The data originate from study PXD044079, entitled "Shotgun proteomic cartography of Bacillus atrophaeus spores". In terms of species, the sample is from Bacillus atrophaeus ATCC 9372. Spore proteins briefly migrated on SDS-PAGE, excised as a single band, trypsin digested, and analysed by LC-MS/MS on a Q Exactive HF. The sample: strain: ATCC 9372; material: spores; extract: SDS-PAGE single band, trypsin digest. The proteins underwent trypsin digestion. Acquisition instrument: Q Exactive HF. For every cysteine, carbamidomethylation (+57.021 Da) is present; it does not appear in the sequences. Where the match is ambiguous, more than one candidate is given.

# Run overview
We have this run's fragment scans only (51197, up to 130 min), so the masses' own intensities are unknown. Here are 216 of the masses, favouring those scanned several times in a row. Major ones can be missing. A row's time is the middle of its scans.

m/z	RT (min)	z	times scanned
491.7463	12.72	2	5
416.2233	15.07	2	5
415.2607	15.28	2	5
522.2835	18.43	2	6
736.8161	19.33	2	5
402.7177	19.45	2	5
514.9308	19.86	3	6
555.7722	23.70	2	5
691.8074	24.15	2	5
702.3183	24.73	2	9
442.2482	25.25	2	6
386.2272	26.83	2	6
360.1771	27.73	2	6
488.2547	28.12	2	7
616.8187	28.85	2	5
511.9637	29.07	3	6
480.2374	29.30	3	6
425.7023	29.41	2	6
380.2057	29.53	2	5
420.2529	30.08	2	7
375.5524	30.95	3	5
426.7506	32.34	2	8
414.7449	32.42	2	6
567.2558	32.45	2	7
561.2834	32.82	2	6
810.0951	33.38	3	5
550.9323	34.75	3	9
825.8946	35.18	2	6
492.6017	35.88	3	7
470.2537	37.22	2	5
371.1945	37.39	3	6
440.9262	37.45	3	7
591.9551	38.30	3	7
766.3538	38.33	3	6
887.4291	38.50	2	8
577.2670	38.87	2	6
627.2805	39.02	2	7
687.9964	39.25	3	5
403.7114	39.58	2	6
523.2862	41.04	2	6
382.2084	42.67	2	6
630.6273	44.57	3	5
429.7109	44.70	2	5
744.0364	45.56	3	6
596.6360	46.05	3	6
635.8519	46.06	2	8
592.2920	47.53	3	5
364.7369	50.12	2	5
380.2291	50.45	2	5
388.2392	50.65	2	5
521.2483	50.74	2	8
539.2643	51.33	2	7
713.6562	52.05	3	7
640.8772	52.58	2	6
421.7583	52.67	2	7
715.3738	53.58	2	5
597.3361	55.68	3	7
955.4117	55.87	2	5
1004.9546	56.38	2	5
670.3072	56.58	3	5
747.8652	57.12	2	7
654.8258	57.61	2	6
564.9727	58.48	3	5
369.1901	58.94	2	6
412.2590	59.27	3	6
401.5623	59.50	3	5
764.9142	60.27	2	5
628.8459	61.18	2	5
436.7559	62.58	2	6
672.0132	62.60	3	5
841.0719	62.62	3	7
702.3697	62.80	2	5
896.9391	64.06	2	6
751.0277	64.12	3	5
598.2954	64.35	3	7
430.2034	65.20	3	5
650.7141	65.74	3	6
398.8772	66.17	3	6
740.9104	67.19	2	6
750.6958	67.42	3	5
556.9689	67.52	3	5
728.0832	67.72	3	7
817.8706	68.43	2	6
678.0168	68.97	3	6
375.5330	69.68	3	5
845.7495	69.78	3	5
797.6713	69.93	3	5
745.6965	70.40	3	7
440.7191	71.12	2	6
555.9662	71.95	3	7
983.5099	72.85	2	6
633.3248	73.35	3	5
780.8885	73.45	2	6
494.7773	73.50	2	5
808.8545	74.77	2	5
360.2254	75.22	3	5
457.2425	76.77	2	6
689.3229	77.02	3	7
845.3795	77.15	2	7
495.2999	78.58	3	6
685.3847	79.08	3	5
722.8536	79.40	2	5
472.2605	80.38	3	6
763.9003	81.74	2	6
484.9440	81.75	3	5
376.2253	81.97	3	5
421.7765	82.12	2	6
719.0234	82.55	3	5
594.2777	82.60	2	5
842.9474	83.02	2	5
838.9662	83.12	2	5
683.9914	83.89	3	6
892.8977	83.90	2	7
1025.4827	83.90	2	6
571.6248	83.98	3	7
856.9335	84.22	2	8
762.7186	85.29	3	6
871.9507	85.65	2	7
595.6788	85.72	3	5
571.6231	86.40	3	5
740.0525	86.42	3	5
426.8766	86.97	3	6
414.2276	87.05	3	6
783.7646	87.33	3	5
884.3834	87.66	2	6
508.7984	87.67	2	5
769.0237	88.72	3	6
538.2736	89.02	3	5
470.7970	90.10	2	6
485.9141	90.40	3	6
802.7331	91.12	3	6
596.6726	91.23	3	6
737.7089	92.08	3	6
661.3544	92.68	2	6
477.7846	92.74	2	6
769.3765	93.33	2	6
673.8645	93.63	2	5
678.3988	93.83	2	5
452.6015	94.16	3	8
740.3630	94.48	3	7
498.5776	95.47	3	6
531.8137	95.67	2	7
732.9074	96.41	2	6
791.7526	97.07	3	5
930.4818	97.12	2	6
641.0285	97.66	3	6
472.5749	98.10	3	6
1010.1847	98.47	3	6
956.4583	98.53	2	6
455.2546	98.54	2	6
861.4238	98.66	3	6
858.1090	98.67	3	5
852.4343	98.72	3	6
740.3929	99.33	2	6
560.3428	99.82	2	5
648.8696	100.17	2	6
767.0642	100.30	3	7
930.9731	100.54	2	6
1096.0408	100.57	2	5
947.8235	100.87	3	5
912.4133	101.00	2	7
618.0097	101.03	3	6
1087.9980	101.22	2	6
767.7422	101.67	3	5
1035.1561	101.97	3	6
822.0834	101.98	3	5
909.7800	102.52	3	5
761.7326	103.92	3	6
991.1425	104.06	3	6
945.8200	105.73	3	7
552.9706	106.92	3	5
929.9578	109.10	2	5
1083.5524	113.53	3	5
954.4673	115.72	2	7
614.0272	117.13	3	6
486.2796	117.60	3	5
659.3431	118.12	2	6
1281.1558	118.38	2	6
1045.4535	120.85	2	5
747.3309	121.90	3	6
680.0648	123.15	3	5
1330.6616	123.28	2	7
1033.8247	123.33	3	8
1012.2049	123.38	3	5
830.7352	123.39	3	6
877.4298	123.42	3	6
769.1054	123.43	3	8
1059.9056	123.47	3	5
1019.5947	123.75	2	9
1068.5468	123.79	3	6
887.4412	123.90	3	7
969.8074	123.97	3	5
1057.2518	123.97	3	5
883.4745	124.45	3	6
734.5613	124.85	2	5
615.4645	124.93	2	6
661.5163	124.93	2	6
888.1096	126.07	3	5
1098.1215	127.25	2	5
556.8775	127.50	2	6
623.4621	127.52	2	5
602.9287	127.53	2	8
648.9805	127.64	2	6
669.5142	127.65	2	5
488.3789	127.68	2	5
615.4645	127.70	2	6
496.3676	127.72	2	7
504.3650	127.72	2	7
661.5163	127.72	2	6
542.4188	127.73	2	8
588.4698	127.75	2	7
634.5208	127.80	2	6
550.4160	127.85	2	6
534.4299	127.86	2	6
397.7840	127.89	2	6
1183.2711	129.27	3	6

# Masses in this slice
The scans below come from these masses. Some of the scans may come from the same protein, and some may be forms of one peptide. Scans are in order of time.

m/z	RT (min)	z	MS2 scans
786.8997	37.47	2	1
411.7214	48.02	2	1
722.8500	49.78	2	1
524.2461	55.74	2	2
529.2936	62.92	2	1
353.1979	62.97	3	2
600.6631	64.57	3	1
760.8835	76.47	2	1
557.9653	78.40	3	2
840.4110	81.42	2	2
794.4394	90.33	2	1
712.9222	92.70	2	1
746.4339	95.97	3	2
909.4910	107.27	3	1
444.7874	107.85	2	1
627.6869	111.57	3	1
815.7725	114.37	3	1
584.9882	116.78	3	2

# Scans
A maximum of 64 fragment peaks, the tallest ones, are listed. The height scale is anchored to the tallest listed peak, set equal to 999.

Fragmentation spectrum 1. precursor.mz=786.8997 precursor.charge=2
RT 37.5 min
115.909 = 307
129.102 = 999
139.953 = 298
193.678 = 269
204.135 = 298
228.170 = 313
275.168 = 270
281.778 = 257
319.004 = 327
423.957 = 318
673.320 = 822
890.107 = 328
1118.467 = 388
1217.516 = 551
Interpretation: KVKVEDSDSYFAGK (90%)
Ions assigned: {"y(1)-H2O": 129.102, "y(12)²⁺": 673.320, "y(11)": 1217.516, "y(10)": 1118.467, "b(2)": 228.170, "y(2)": 204.135, "y(3)": 275.168}

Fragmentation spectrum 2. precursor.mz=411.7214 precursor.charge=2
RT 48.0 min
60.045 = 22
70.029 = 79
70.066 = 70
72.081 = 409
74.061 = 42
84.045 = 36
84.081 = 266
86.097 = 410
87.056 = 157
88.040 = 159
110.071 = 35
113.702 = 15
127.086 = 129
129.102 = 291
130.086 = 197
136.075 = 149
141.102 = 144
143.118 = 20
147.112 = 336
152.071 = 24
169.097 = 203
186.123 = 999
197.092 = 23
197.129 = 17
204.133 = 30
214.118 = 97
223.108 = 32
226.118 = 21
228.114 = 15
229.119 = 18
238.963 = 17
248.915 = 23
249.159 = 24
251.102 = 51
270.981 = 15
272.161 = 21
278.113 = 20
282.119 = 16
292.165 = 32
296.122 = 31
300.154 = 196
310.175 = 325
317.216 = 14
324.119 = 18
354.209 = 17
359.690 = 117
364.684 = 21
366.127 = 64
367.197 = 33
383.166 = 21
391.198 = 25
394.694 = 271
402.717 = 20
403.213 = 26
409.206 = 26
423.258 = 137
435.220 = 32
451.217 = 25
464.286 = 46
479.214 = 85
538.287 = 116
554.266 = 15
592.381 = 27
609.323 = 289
Interpretation: NVADLYK (99%)
Ions assigned: {"a(2)": 186.123, "imm L/I": 86.097, "imm V": 72.081, "y(1)": 147.112, "y(2)": 310.175, "y(1)-H2O": 129.102, "y(5)": 609.323, "imm K-NH3": 84.081, "y(1)-NH3": 130.086, "internal ADL": 300.154, "imm D": 88.040, "a(1)": 87.056, "imm Y": 136.075, "y(3)": 423.258, "y(4)": 538.287, "b(2)": 214.118, "y(2)-H2O": 292.165, "b(2)-NH3": 197.092, "precursor-H2O²⁺": 402.717, "internal DL": 229.119}

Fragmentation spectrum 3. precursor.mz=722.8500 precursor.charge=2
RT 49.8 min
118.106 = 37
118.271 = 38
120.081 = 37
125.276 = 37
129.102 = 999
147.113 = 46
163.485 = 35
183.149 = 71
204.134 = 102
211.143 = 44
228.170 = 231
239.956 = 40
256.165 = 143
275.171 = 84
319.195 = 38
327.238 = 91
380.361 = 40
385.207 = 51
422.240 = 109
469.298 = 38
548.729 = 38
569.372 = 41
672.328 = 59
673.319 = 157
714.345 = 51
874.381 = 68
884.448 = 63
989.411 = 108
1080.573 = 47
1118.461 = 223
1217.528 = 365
Against scan 1, this peptide measures about 128.10 Da lighter. Recurring here: that scan's y(2), y(3), y(10), y(11) and y(12)²⁺.
Interpretation: VKVEDSDSYFAGK (99%)
Ions assigned: {"y(1)-H2O": 129.102, "y(11)": 1217.528, "b(2)": 228.170, "y(10)": 1118.461, "y(12)²⁺": 673.319, "y(4)": 422.240, "y(9)": 989.411, "y(2)": 204.134, "b(3)": 327.238, "y(3)": 275.171, "y(8)": 874.381, "y(6)": 672.328, "precursor-NH3²⁺": 714.345, "y(1)": 147.113, "b(2)-NH3": 211.143, "imm F": 120.081}

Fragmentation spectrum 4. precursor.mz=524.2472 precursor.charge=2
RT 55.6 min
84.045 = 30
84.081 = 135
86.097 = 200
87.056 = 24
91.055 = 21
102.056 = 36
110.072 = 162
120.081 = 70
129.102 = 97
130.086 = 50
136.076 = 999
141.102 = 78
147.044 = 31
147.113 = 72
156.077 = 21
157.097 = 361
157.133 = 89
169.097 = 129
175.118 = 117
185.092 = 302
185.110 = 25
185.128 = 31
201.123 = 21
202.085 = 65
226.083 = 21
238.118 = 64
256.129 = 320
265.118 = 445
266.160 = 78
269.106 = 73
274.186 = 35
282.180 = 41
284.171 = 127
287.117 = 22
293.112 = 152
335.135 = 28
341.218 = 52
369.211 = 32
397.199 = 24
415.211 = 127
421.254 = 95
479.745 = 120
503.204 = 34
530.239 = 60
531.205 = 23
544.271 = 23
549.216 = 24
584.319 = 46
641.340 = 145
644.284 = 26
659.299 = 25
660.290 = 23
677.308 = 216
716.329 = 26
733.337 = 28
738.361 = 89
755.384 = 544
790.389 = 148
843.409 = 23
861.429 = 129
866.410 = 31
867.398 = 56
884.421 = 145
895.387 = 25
Interpretation: YENGYFVR (99%)
Ions assigned: {"imm Y": 136.076, "y(6)": 755.384, "a(2)": 265.118, "b(2)": 293.112, "y(5)": 641.340, "y(7)": 884.421, "y(1)": 175.118, "y(3)": 421.254, "y(6)-NH3": 738.361, "imm F": 120.081, "y(7)-NH3": 867.398, "y(4)": 584.319, "imm E": 102.056, "y(2)": 274.186, "y(7)-H2O": 866.410, "imm E-H2O": 84.045, "internal NGY": 335.135, "imm N": 87.056}
Probable second peptide in the scan: SPALFDMHK, charge 2, m/z 523.26; its peaks: y(1) 147.113, b(2) 185.092, b(3) 256.129, y(2) 284.171, b(4) 369.211, y(3) 415.211, y(4) 530.239, y(5) 677.308, y(6) 790.389, y(7) 861.429

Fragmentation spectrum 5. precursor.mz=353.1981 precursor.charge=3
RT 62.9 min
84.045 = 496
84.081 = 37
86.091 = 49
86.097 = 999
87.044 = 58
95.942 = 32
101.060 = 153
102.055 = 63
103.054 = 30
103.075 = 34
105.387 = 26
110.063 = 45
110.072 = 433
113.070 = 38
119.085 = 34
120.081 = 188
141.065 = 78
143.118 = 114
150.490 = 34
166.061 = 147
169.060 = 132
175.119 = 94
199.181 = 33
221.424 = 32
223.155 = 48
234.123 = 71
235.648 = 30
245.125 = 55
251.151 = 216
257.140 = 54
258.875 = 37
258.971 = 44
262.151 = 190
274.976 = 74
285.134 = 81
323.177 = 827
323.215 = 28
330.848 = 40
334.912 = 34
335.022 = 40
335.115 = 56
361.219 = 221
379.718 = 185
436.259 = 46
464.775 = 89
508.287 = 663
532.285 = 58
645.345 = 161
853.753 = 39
Interpretation: EGLIHFVSR (99%)
Ions assigned: {"imm L/I": 86.097, "y(5)²⁺": 323.177, "y(4)": 508.287, "imm E-H2O": 84.045, "imm H": 110.072, "y(3)": 361.219, "internal IH": 251.151, "y(2)": 262.151, "imm F": 120.081, "y(6)²⁺": 379.718, "y(5)": 645.345, "b(2)-H2O": 169.060, "y(1)": 175.119, "y(8)²⁺": 464.775, "internal HF": 285.134, "a(1)": 102.055, "b(5)-H2O": 532.285, "y(2)-NH3": 245.125, "internal HF-CO": 257.140, "internal IH-CO": 223.155, "y(7)²⁺": 436.259}

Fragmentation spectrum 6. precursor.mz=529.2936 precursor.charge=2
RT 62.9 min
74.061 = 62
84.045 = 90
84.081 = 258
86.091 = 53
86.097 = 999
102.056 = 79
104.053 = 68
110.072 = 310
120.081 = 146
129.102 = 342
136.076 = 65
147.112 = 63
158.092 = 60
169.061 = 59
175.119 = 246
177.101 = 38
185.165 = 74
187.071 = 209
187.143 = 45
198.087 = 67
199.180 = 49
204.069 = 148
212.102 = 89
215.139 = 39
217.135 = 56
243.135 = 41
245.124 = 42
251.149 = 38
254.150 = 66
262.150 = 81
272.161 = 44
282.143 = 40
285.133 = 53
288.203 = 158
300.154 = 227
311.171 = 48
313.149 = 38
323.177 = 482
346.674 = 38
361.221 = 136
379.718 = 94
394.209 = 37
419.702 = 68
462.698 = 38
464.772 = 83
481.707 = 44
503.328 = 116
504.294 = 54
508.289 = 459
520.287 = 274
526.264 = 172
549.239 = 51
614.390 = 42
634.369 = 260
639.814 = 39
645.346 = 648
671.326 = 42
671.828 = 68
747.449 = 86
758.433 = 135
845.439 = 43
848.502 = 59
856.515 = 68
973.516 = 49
The same neutral mass as scan 5, at another charge and at about the same time. Recurring here: that scan's y(1), y(2), y(3), y(4), y(5), y(5)²⁺, y(6)²⁺ and y(8)²⁺.
Interpretation: EGLIHFVSR (99%)
Ions assigned: {"imm L/I": 86.097, "y(5)": 645.346, "y(5)²⁺": 323.177, "y(4)": 508.289, "imm H": 110.072, "precursor-H2O²⁺": 520.287, "y(1)": 175.119, "b(3)": 300.154, "b(2)": 187.071, "imm F": 120.081, "y(3)": 361.221, "y(6)": 758.433, "y(6)²⁺": 379.718, "imm E-H2O": 84.045, "y(8)²⁺": 464.772, "y(2)": 262.150, "a(1)": 102.056, "y(1)-NH3": 158.092, "b(2)-H2O": 169.061, "internal HF": 285.133, "a(3)": 272.161, "y(2)-NH3": 245.124, "b(3)-H2O": 282.143, "internal IH": 251.149}

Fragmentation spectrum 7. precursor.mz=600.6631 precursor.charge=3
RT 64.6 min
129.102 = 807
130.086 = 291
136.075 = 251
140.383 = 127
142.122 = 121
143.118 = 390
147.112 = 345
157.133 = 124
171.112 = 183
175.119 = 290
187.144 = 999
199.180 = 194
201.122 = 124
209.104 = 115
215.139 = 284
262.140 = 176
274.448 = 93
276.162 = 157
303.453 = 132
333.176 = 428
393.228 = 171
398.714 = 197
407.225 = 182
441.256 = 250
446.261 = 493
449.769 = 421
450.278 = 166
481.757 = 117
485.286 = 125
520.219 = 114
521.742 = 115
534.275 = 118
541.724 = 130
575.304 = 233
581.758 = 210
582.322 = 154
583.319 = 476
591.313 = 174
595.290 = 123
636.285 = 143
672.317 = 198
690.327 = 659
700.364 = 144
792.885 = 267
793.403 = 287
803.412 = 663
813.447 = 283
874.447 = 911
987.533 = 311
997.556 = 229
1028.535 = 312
Interpretation: KANKEELLAIDEIGEK (99%)
Ions assigned: {"y(8)": 874.447, "y(1)-H2O": 129.102, "y(7)": 803.412, "y(6)": 690.327, "y(4)": 446.261, "y(3)": 333.176, "y(1)": 147.112, "y(9)": 987.533, "y(1)-NH3": 130.086, "b(7)": 813.447, "y(5)": 575.304, "b(9)": 997.556, "y(6)-H2O": 672.317, "b(7)-NH3²⁺": 398.714, "b(7)²⁺": 407.225, "b(6)": 700.364}

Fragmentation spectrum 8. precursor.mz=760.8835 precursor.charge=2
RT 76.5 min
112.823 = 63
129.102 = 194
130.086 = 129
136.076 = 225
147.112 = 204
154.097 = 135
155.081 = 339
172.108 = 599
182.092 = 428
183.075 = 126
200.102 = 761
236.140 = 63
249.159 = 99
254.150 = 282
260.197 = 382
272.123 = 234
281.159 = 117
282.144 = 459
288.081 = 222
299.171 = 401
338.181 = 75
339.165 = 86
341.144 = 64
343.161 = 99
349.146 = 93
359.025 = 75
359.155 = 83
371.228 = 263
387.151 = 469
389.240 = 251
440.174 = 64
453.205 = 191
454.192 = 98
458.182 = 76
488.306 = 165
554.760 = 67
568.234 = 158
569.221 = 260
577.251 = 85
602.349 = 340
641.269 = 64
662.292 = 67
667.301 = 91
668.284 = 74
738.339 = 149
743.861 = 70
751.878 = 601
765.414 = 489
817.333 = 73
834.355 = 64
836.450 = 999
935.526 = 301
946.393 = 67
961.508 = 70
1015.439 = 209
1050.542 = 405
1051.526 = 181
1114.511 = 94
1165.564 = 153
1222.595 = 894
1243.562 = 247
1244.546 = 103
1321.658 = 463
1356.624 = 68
Interpretation: QAVGDDVAYNVELK (99%)
Ions assigned: {"y(7)": 836.450, "y(11)": 1222.595, "b(2)": 200.102, "precursor-H2O²⁺": 751.878, "a(2)": 172.108, "y(6)": 765.414, "internal VGDD": 387.151, "y(12)": 1321.658, "b(3)-NH3": 282.144, "b(2)-H2O": 182.092, "y(9)": 1050.542, "b(3)": 299.171, "y(2)": 260.197, "y(5)": 602.349, "y(8)": 935.526, "y(3)-H2O": 371.228, "b(6)-NH3": 569.221, "y(3)": 389.240, "b(12)-H2O": 1243.562, "internal VGD": 272.123, "imm Y": 136.076, "internal GDD": 288.081, "b(10)-H2O": 1015.439, "y(1)": 147.112, "y(1)-H2O": 129.102, "b(5)-H2O": 453.205, "y(4)": 488.306, "b(6)-H2O": 568.234, "y(10)": 1165.564, "b(8)-H2O": 738.339, "y(1)-NH3": 130.086, "b(2)-NH3": 183.075, "b(3)-H2O": 281.159, "b(12)-NH3": 1244.546, "internal NVE": 343.161, "b(5)-NH3": 454.192, "b(11)-H2O": 1114.511, "b(7)-H2O": 667.301, "b(4)-NH3": 339.165, "b(4)-H2O": 338.181, "b(7)-NH3": 668.284, "b(13)-H2O": 1356.624}

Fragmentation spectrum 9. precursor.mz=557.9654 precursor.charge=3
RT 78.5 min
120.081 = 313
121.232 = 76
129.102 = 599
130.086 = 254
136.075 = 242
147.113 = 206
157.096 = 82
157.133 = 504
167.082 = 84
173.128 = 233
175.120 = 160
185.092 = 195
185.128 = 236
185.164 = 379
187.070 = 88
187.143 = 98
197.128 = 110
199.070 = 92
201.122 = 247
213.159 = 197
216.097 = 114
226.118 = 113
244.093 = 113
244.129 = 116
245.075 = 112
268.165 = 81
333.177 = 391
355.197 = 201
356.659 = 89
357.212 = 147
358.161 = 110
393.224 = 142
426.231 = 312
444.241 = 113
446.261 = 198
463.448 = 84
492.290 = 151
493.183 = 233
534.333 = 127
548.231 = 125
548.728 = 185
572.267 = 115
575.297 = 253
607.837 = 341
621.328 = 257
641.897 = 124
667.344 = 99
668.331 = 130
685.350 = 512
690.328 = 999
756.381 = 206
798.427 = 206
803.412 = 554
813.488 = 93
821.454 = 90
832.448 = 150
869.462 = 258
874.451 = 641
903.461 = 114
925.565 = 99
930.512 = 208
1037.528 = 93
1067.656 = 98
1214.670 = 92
Compared with scan 7, this peptide measures about 128.09 Da lighter. Shared peaks include that scan's y(1), y(3), y(4), y(5), y(6), y(7) and y(8). Shifted by that mass: scan 7's b(6) to 572.267 (b(5) here), b(7) to 685.350 (b(6) here), b(9) to 869.462 (b(8) here).
Interpretation: ANKEELLAIDEIGEK (99%)
Ions assigned: {"y(6)": 690.328, "y(8)": 874.451, "y(1)-H2O": 129.102, "y(7)": 803.412, "b(6)": 685.350, "y(3)": 333.177, "b(8)-H2O²⁺": 426.231, "b(8)": 869.462, "y(1)-NH3": 130.086, "y(5)": 575.297, "y(1)": 147.113, "b(7)": 798.427, "y(4)": 446.261, "b(6)-NH3": 668.331, "b(5)": 572.267, "internal IDE": 358.161, "b(6)-H2O": 667.344}

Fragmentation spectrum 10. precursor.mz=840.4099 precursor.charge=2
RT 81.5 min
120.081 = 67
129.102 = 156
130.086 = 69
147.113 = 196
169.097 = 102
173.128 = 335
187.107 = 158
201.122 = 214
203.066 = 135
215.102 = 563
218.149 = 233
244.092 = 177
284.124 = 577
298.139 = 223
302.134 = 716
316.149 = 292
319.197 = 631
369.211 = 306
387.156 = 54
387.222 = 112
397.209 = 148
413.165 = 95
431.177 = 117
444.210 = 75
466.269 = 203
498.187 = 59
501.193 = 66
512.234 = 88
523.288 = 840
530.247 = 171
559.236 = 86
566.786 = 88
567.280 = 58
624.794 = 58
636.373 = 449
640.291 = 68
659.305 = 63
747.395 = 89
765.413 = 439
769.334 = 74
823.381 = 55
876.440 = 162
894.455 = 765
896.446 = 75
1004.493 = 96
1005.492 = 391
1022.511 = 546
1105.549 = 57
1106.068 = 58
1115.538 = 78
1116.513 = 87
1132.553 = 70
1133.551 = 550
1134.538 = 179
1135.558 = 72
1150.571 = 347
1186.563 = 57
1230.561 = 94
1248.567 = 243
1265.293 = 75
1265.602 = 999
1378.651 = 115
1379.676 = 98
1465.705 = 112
Interpretation: VDSLDQQEELGFTAK (99%)
Ions assigned: {"y(11)": 1265.602, "y(5)": 523.288, "y(8)": 894.455, "b(3)": 302.134, "y(3)": 319.197, "b(3)-H2O": 284.124, "b(2)": 215.102, "y(10)-NH3": 1133.551, "y(9)": 1022.511, "y(6)": 636.373, "y(7)": 765.413, "y(9)-NH3": 1005.492, "y(10)": 1150.571, "internal DSL": 316.149, "y(11)-NH3": 1248.567, "y(2)": 218.149, "internal DSL-H2O": 298.139, "y(2)-NH3": 201.122, "y(4)": 466.269, "y(1)": 147.113, "internal DQ": 244.092, "b(5)": 530.247, "y(8)-H2O": 876.440, "a(2)": 187.107, "y(1)-H2O": 129.102, "b(4)-H2O": 397.209, "internal DS": 203.066, "internal DSLD": 431.177, "y(13)": 1465.705, "y(9)-H2O": 1004.493, "y(7)-H2O": 747.395, "b(5)-H2O": 512.234, "y(10)-H2O²⁺": 566.786, "internal SLDQ": 444.210, "b(7)-NH3": 769.334, "y(10)-H2O": 1132.553, "y(1)-NH3": 130.086, "b(6)-H2O": 640.291, "imm F": 120.081, "internal DQQE": 501.193, "y(11)-NH3²⁺": 624.794, "y(10)-NH3²⁺": 567.280}

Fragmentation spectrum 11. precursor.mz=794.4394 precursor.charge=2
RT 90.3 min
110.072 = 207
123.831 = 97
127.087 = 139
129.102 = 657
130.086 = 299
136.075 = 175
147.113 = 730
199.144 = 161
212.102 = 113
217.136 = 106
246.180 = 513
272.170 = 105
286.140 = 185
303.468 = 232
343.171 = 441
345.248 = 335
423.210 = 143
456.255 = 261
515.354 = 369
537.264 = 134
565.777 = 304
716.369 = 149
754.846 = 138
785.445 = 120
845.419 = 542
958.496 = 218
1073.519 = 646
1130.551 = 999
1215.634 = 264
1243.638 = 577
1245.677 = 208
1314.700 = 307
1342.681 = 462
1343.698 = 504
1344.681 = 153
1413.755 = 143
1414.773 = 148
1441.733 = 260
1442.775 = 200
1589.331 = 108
Interpretation: RADLPYEIDGIVVK (99%)
Ions assigned: {"b(10)": 1130.551, "y(1)": 147.113, "y(1)-H2O": 129.102, "b(9)": 1073.519, "b(11)": 1243.638, "b(7)": 845.419, "y(2)": 246.180, "y(12)-NH3": 1343.698, "b(12)": 1342.681, "b(3)": 343.171, "y(5)": 515.354, "y(3)": 345.248, "a(12)": 1314.700, "b(10)²⁺": 565.777, "y(1)-NH3": 130.086, "a(11)": 1215.634, "b(4)": 456.255, "b(8)": 958.496, "internal IDG": 286.140, "imm Y": 136.075, "internal VV": 199.144, "b(6)": 716.369, "b(7)²⁺": 423.210, "y(13)-H2O": 1413.755, "b(9)²⁺": 537.264}

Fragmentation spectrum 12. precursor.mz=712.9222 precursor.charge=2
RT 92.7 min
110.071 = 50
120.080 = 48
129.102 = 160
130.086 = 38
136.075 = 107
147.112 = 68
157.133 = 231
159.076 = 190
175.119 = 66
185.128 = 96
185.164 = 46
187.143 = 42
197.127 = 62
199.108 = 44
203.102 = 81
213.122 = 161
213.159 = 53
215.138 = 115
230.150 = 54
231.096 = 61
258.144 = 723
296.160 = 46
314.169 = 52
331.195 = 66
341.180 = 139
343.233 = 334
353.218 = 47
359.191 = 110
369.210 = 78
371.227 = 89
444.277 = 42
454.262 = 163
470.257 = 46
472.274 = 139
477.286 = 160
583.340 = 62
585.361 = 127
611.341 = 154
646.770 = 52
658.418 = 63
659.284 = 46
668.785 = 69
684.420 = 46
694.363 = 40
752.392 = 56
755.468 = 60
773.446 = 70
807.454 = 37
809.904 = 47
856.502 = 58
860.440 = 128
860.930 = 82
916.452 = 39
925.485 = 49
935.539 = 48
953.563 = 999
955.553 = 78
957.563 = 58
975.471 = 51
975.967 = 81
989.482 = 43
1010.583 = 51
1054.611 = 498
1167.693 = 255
Interpretation: TGVITPTAVLEPVK (99%)
Ions assigned: {"b(10)": 953.563, "b(3)": 258.144, "y(10)": 1054.611, "y(3)": 343.233, "y(11)": 1167.693, "b(2)": 159.076, "b(5)-H2O": 454.262, "y(1)-H2O": 129.102, "y(9)²⁺": 477.286, "internal PTAVLE": 611.341, "b(5)": 472.274, "y(5)": 585.361, "internal IT": 215.138, "b(4)": 371.227, "internal PTAV": 369.210, "y(1)": 147.112, "internal PV": 197.127, "y(7)": 755.468, "y(8)": 856.502, "a(3)": 230.150, "internal VI": 213.159, "b(4)-H2O": 353.218, "internal VI-CO": 185.164, "y(6)": 684.420, "internal TP": 199.108, "a(5)": 444.277, "internal IT-CO": 187.143, "y(1)-NH3": 130.086}

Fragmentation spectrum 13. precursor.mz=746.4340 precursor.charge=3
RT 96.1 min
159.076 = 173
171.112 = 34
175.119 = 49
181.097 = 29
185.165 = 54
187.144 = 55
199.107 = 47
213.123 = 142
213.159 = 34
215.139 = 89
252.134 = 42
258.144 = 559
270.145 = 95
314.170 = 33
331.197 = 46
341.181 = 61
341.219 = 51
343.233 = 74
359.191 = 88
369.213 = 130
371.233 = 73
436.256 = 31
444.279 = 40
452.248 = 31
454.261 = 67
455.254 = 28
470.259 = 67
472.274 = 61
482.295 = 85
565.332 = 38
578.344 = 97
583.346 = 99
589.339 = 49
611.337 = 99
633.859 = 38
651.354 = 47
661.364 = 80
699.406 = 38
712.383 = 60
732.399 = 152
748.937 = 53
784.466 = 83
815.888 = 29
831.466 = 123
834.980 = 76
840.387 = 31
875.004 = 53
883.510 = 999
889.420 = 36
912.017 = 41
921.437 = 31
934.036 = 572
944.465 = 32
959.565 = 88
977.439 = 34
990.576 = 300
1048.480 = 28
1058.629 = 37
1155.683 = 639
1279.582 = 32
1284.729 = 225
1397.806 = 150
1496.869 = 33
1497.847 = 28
Relative to scan 12, this peptide measures about 812.45 Da heavier. Recurring here: that scan's b(2), b(3), b(4) and b(5). Moved by the same mass, divided by the ion's charge: that scan's y(1) to 959.565 (y(9) here), y(3) to 1155.683 (y(11) here), y(5) to 1397.806 (y(13) here), y(6) to 1496.869 (y(14) here), y(9)²⁺ to 883.510 (y(17)²⁺ here).
Interpretation: TGVITPTAVLEPVKVAGTTVQR (99%)
Ions assigned: {"y(17)²⁺": 883.510, "y(11)": 1155.683, "y(18)²⁺": 934.036, "b(3)": 258.144, "y(19)²⁺": 990.576, "y(12)": 1284.729, "b(2)": 159.076, "y(7)": 732.399, "y(13)": 1397.806, "internal PTAV": 369.213, "y(8)": 831.466, "internal PTAVLE": 611.337, "y(11)²⁺": 578.344, "internal PTA": 270.145, "internal IT": 215.139, "internal GTTV": 359.191, "y(9)": 959.565, "internal PTAVL": 482.295, "y(15)²⁺": 784.466, "y(6)": 661.364, "y(16)²⁺": 834.980, "a(4)": 343.233, "b(4)": 371.233, "b(5)-H2O": 454.261, "b(5)": 472.274, "internal IT-CO": 187.144, "internal VI-CO": 185.165, "y(14)²⁺": 748.937, "y(17)-NH3²⁺": 875.004, "y(1)": 175.119, "internal TP": 199.107, "internal PTA-H2O": 252.134, "a(5)": 444.279, "y(13)²⁺": 699.406, "y(12)-H2O²⁺": 633.859, "y(10)": 1058.629, "internal AV": 171.112, "internal VI": 213.159, "y(14)": 1496.869, "internal TP-H2O": 181.097}

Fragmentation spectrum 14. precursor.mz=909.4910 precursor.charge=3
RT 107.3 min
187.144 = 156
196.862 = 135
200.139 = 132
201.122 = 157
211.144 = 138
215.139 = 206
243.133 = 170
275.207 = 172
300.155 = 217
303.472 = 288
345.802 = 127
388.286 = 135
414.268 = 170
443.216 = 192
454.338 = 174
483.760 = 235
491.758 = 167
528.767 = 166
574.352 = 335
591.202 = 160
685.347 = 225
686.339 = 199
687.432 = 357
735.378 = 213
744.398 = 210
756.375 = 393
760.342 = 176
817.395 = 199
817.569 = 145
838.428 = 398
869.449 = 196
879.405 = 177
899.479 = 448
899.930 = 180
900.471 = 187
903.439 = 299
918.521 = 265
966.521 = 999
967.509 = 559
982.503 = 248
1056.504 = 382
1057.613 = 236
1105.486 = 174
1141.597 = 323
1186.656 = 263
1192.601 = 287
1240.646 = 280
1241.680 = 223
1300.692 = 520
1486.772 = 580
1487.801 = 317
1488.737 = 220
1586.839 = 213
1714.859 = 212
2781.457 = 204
Interpretation: LTKAEELNIEVWNEEQLLGELKK (99%)
Ions assigned: {"y(12)": 1486.772, "y(11)": 1300.692, "b(8)": 899.479, "y(6)": 687.432, "y(5)": 574.352, "b(10)": 1141.597, "y(20)²⁺": 1192.601, "b(11)": 1240.646, "y(10)": 1186.656, "y(9)": 1057.613, "internal LGE": 300.155, "y(12)-NH3²⁺": 735.378, "y(14)": 1714.859, "b(2)": 215.139, "b(15)²⁺": 899.930, "y(2)": 275.207, "b(4)": 414.268, "a(2)": 187.144, "y(3)": 388.286}

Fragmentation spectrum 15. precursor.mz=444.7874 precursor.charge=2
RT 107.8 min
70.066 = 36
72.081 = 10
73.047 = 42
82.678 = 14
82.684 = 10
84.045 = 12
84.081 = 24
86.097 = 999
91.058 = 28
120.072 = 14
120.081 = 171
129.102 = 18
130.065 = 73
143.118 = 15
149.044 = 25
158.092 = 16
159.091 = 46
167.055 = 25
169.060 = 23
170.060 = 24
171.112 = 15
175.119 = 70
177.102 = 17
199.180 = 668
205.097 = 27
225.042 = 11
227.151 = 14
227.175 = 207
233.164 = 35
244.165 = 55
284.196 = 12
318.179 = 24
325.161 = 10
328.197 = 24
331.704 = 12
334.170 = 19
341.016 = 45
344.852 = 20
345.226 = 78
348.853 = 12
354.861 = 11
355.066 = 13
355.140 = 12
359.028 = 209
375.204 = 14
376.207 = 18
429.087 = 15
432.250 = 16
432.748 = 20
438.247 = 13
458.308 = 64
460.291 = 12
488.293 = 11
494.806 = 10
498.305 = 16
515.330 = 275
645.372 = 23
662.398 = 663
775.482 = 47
Interpretation: LLFGLGIR (99%)
Ions assigned: {"imm L/I": 86.097, "a(2)": 199.180, "y(6)": 662.398, "y(5)": 515.330, "b(2)": 227.175, "imm F": 120.081, "y(3)": 345.226, "y(1)": 175.119, "y(4)": 458.308, "y(7)": 775.482, "internal FG": 205.097, "y(3)-NH3": 328.197, "internal LFG": 318.179, "y(6)-NH3": 645.372, "internal FG-CO": 177.102, "y(1)-NH3": 158.092, "y(5)-NH3": 498.305, "internal GL-CO": 143.118, "internal GL": 171.112, "internal FGLG": 375.204, "internal LGI": 284.196, "y(6)²⁺": 331.704}

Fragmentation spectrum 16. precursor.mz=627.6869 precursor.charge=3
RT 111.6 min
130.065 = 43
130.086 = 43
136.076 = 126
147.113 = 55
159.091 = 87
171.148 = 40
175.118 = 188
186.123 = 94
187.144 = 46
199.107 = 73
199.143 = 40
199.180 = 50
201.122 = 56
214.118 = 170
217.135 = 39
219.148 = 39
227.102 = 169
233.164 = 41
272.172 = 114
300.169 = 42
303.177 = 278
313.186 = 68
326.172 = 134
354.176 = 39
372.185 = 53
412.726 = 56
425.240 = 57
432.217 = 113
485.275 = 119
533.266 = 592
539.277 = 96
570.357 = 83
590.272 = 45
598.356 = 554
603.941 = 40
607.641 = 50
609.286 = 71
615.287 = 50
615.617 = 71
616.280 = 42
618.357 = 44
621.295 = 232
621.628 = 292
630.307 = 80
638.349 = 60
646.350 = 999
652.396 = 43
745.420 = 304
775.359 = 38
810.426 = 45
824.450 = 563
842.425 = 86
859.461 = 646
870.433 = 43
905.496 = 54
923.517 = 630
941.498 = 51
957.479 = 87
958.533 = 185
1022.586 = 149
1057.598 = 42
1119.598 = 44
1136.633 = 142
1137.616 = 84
Interpretation: KAGDIIPEVVNVLTEQR (99%)
Ions assigned: {"y(5)": 646.350, "y(7)": 859.461, "b(9)": 923.517, "y(4)": 533.266, "b(8)": 824.450, "b(6)": 598.356, "y(6)": 745.420, "y(2)": 303.177, "y(1)": 175.118, "y(8)": 958.533, "internal VN": 214.118, "internal PE": 227.102, "b(10)": 1022.586, "b(11)": 1136.633, "internal PEV": 326.172, "b(5)": 485.275, "y(3)": 432.217, "internal PEVVN": 539.277, "internal VN-CO": 186.123, "a(6)": 570.357, "internal PE-CO": 199.107, "internal VVN": 313.186, "internal PEVVNV": 638.349, "internal PEVV": 425.240, "b(8)²⁺": 412.726, "b(4)": 372.185, "y(8)-NH3": 941.498, "b(12)²⁺": 618.357, "b(11)-NH3": 1119.598, "y(9)": 1057.598, "internal VV": 199.143, "internal VV-CO": 171.148, "b(4)-H2O": 354.176}

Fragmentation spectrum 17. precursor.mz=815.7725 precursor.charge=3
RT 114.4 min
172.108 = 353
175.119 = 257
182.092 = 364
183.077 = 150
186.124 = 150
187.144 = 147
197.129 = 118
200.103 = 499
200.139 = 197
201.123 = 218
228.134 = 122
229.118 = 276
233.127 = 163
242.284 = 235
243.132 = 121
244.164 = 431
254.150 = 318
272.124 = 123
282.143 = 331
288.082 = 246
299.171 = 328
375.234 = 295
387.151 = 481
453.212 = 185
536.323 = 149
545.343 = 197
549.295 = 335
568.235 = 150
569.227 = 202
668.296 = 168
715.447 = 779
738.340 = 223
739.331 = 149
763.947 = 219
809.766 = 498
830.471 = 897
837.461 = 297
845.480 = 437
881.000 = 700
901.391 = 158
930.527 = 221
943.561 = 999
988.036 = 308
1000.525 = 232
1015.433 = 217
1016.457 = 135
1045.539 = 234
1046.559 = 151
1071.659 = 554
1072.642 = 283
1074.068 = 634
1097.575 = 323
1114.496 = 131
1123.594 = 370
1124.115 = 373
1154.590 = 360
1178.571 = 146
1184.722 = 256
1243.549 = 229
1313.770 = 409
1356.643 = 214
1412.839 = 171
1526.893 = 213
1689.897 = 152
Against scan 8, this peptide measures about 924.54 Da heavier. Recurring here: that scan's b(2) and b(3). Moved by the same mass: scan 8's y(1) to 1071.659 (y(10) here), y(2) to 1184.722 (y(11) here), y(3) to 1313.770 (y(12) here), y(4) to 1412.839 (y(13) here), y(5) to 1526.893 (y(14) here).
Interpretation: QAVGDDVAYNVELKIDGLAVSLR (99%)
Ions assigned: {"y(9)": 943.561, "y(8)": 830.471, "y(7)": 715.447, "y(16)²⁺": 881.000, "y(20)²⁺": 1074.068, "y(10)": 1071.659, "b(2)": 200.103, "precursor-H2O³⁺": 809.766, "internal VGDD": 387.151, "y(15)²⁺": 845.480, "y(12)": 1313.770, "y(21)²⁺": 1123.594, "b(2)-H2O": 182.092, "a(2)": 172.108, "b(3)-NH3": 282.143, "b(3)": 299.171, "y(18)²⁺": 988.036, "y(3)": 375.234, "internal VE": 229.118, "y(1)": 175.119, "y(11)": 1184.722, "internal GDD": 288.082, "b(12)-H2O": 1243.549, "b(8)-H2O": 738.340, "y(17)²⁺": 930.527, "y(14)²⁺": 763.947, "internal SL": 201.123, "b(10)-H2O": 1015.433, "b(13)-H2O": 1356.643, "y(14)": 1526.893, "b(6)-NH3": 569.227, "y(5)": 545.343, "b(5)-H2O": 453.212, "y(13)": 1412.839, "b(7)-NH3": 668.296, "b(9)-H2O": 901.391, "b(6)-H2O": 568.235, "b(2)-NH3": 183.077, "y(10)²⁺": 536.323, "b(8)-NH3": 739.331, "b(11)-H2O": 1114.496, "internal VGD": 272.124, "internal AVG": 228.134, "internal EL": 243.132}

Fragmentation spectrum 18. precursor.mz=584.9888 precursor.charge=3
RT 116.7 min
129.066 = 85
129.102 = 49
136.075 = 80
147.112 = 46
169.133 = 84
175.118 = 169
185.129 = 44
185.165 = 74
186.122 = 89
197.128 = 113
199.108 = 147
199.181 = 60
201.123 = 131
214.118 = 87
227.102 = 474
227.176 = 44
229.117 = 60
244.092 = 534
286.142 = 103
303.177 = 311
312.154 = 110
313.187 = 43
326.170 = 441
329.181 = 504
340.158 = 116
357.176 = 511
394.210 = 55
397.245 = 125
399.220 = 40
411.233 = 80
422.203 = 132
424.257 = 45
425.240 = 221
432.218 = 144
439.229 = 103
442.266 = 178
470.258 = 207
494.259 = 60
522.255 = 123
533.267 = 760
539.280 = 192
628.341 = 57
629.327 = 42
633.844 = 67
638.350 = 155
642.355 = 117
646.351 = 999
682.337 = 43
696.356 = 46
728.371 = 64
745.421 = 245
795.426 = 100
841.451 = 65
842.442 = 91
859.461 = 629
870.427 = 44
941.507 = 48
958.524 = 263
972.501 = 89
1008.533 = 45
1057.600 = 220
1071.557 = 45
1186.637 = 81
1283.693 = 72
Against scan 16, this peptide measures about 128.09 Da lighter. Shared peaks include scan 16's y(2), y(3), y(4), y(5), y(6), y(7), y(8) and y(9). Shifted by that mass: scan 16's b(4) to 244.092 (b(3) here), b(5) to 357.176 (b(4) here), b(6) to 470.258 (b(5) here), b(8) to 696.356 (b(7) here), b(9) to 795.426 (b(8) here).
Interpretation: AGDIIPEVVNVLTEQR (99%)
Ions assigned: {"y(5)": 646.351, "y(4)": 533.267, "y(7)": 859.461, "b(3)": 244.092, "b(4)": 357.176, "a(4)": 329.181, "internal PE": 227.102, "internal PEV": 326.170, "y(2)": 303.177, "y(8)": 958.524, "y(6)": 745.421, "internal PEVV": 425.240, "y(9)": 1057.600, "b(5)": 470.258, "internal PEVVN": 539.280, "a(5)": 442.266, "y(1)": 175.118, "internal PEVVNV": 638.350, "internal PE-CO": 199.108, "y(3)": 432.218, "internal DI-CO": 201.123, "y(11)²⁺": 642.355, "b(8)": 795.426, "y(7)-NH3": 842.442, "internal VN-CO": 186.122, "internal VN": 214.118, "b(2)": 129.066, "y(10)": 1186.637, "y(11)": 1283.693, "y(15)²⁺": 841.451, "internal II-CO": 199.181, "internal DI": 229.117, "y(5)-H2O": 628.341, "y(8)-NH3": 941.507, "b(7)": 696.356, "b(10)": 1008.533, "internal II": 227.176, "internal VVN": 313.187, "y(5)-NH3": 629.327, "internal GDII": 399.220}

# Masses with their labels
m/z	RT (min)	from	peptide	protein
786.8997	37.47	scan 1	KVKVEDSDSYFAGK	ligA
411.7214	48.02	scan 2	NVADLYK	ligA
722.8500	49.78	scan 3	VKVEDSDSYFAGK	ligA
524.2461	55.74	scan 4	YENGYFVR	ligA
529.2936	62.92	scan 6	EGLIHFVSR	ligA
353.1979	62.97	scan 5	EGLIHFVSR	ligA
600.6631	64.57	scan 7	KANKEELLAIDEIGEK	ligA
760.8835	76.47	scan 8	QAVGDDVAYNVELK	ligA
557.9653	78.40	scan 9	ANKEELLAIDEIGEK	ligA
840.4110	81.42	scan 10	VDSLDQQEELGFTAK	ligA
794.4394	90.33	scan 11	RADLPYEIDGIVVK	ligA
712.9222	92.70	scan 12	TGVITPTAVLEPVK	ligA
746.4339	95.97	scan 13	TGVITPTAVLEPVKVAGTTVQR	ligA
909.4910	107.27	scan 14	LTKAEELNIEVWNEEQLLGELKK	ligA
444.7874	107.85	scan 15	LLFGLGIR	ligA
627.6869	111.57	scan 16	KAGDIIPEVVNVLTEQR	ligA
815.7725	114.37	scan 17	QAVGDDVAYNVELKIDGLAVSLR	ligA
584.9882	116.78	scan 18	AGDIIPEVVNVLTEQR	ligA

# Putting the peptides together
- Scans 1, 2, 3, 4, 5, 6, 7, 8, 9, 10, 11, 12, 13, 14, 15, 16, 17 and 18: 17 peptides of DNA ligase (ligA, A0ABN3Z7M8). These scans cover residues 102-132, 273-301, 330-351, 375-391, 433-441, 465-471, 506-513, 535-550, 585-598 and 646-668 of its 668 residues.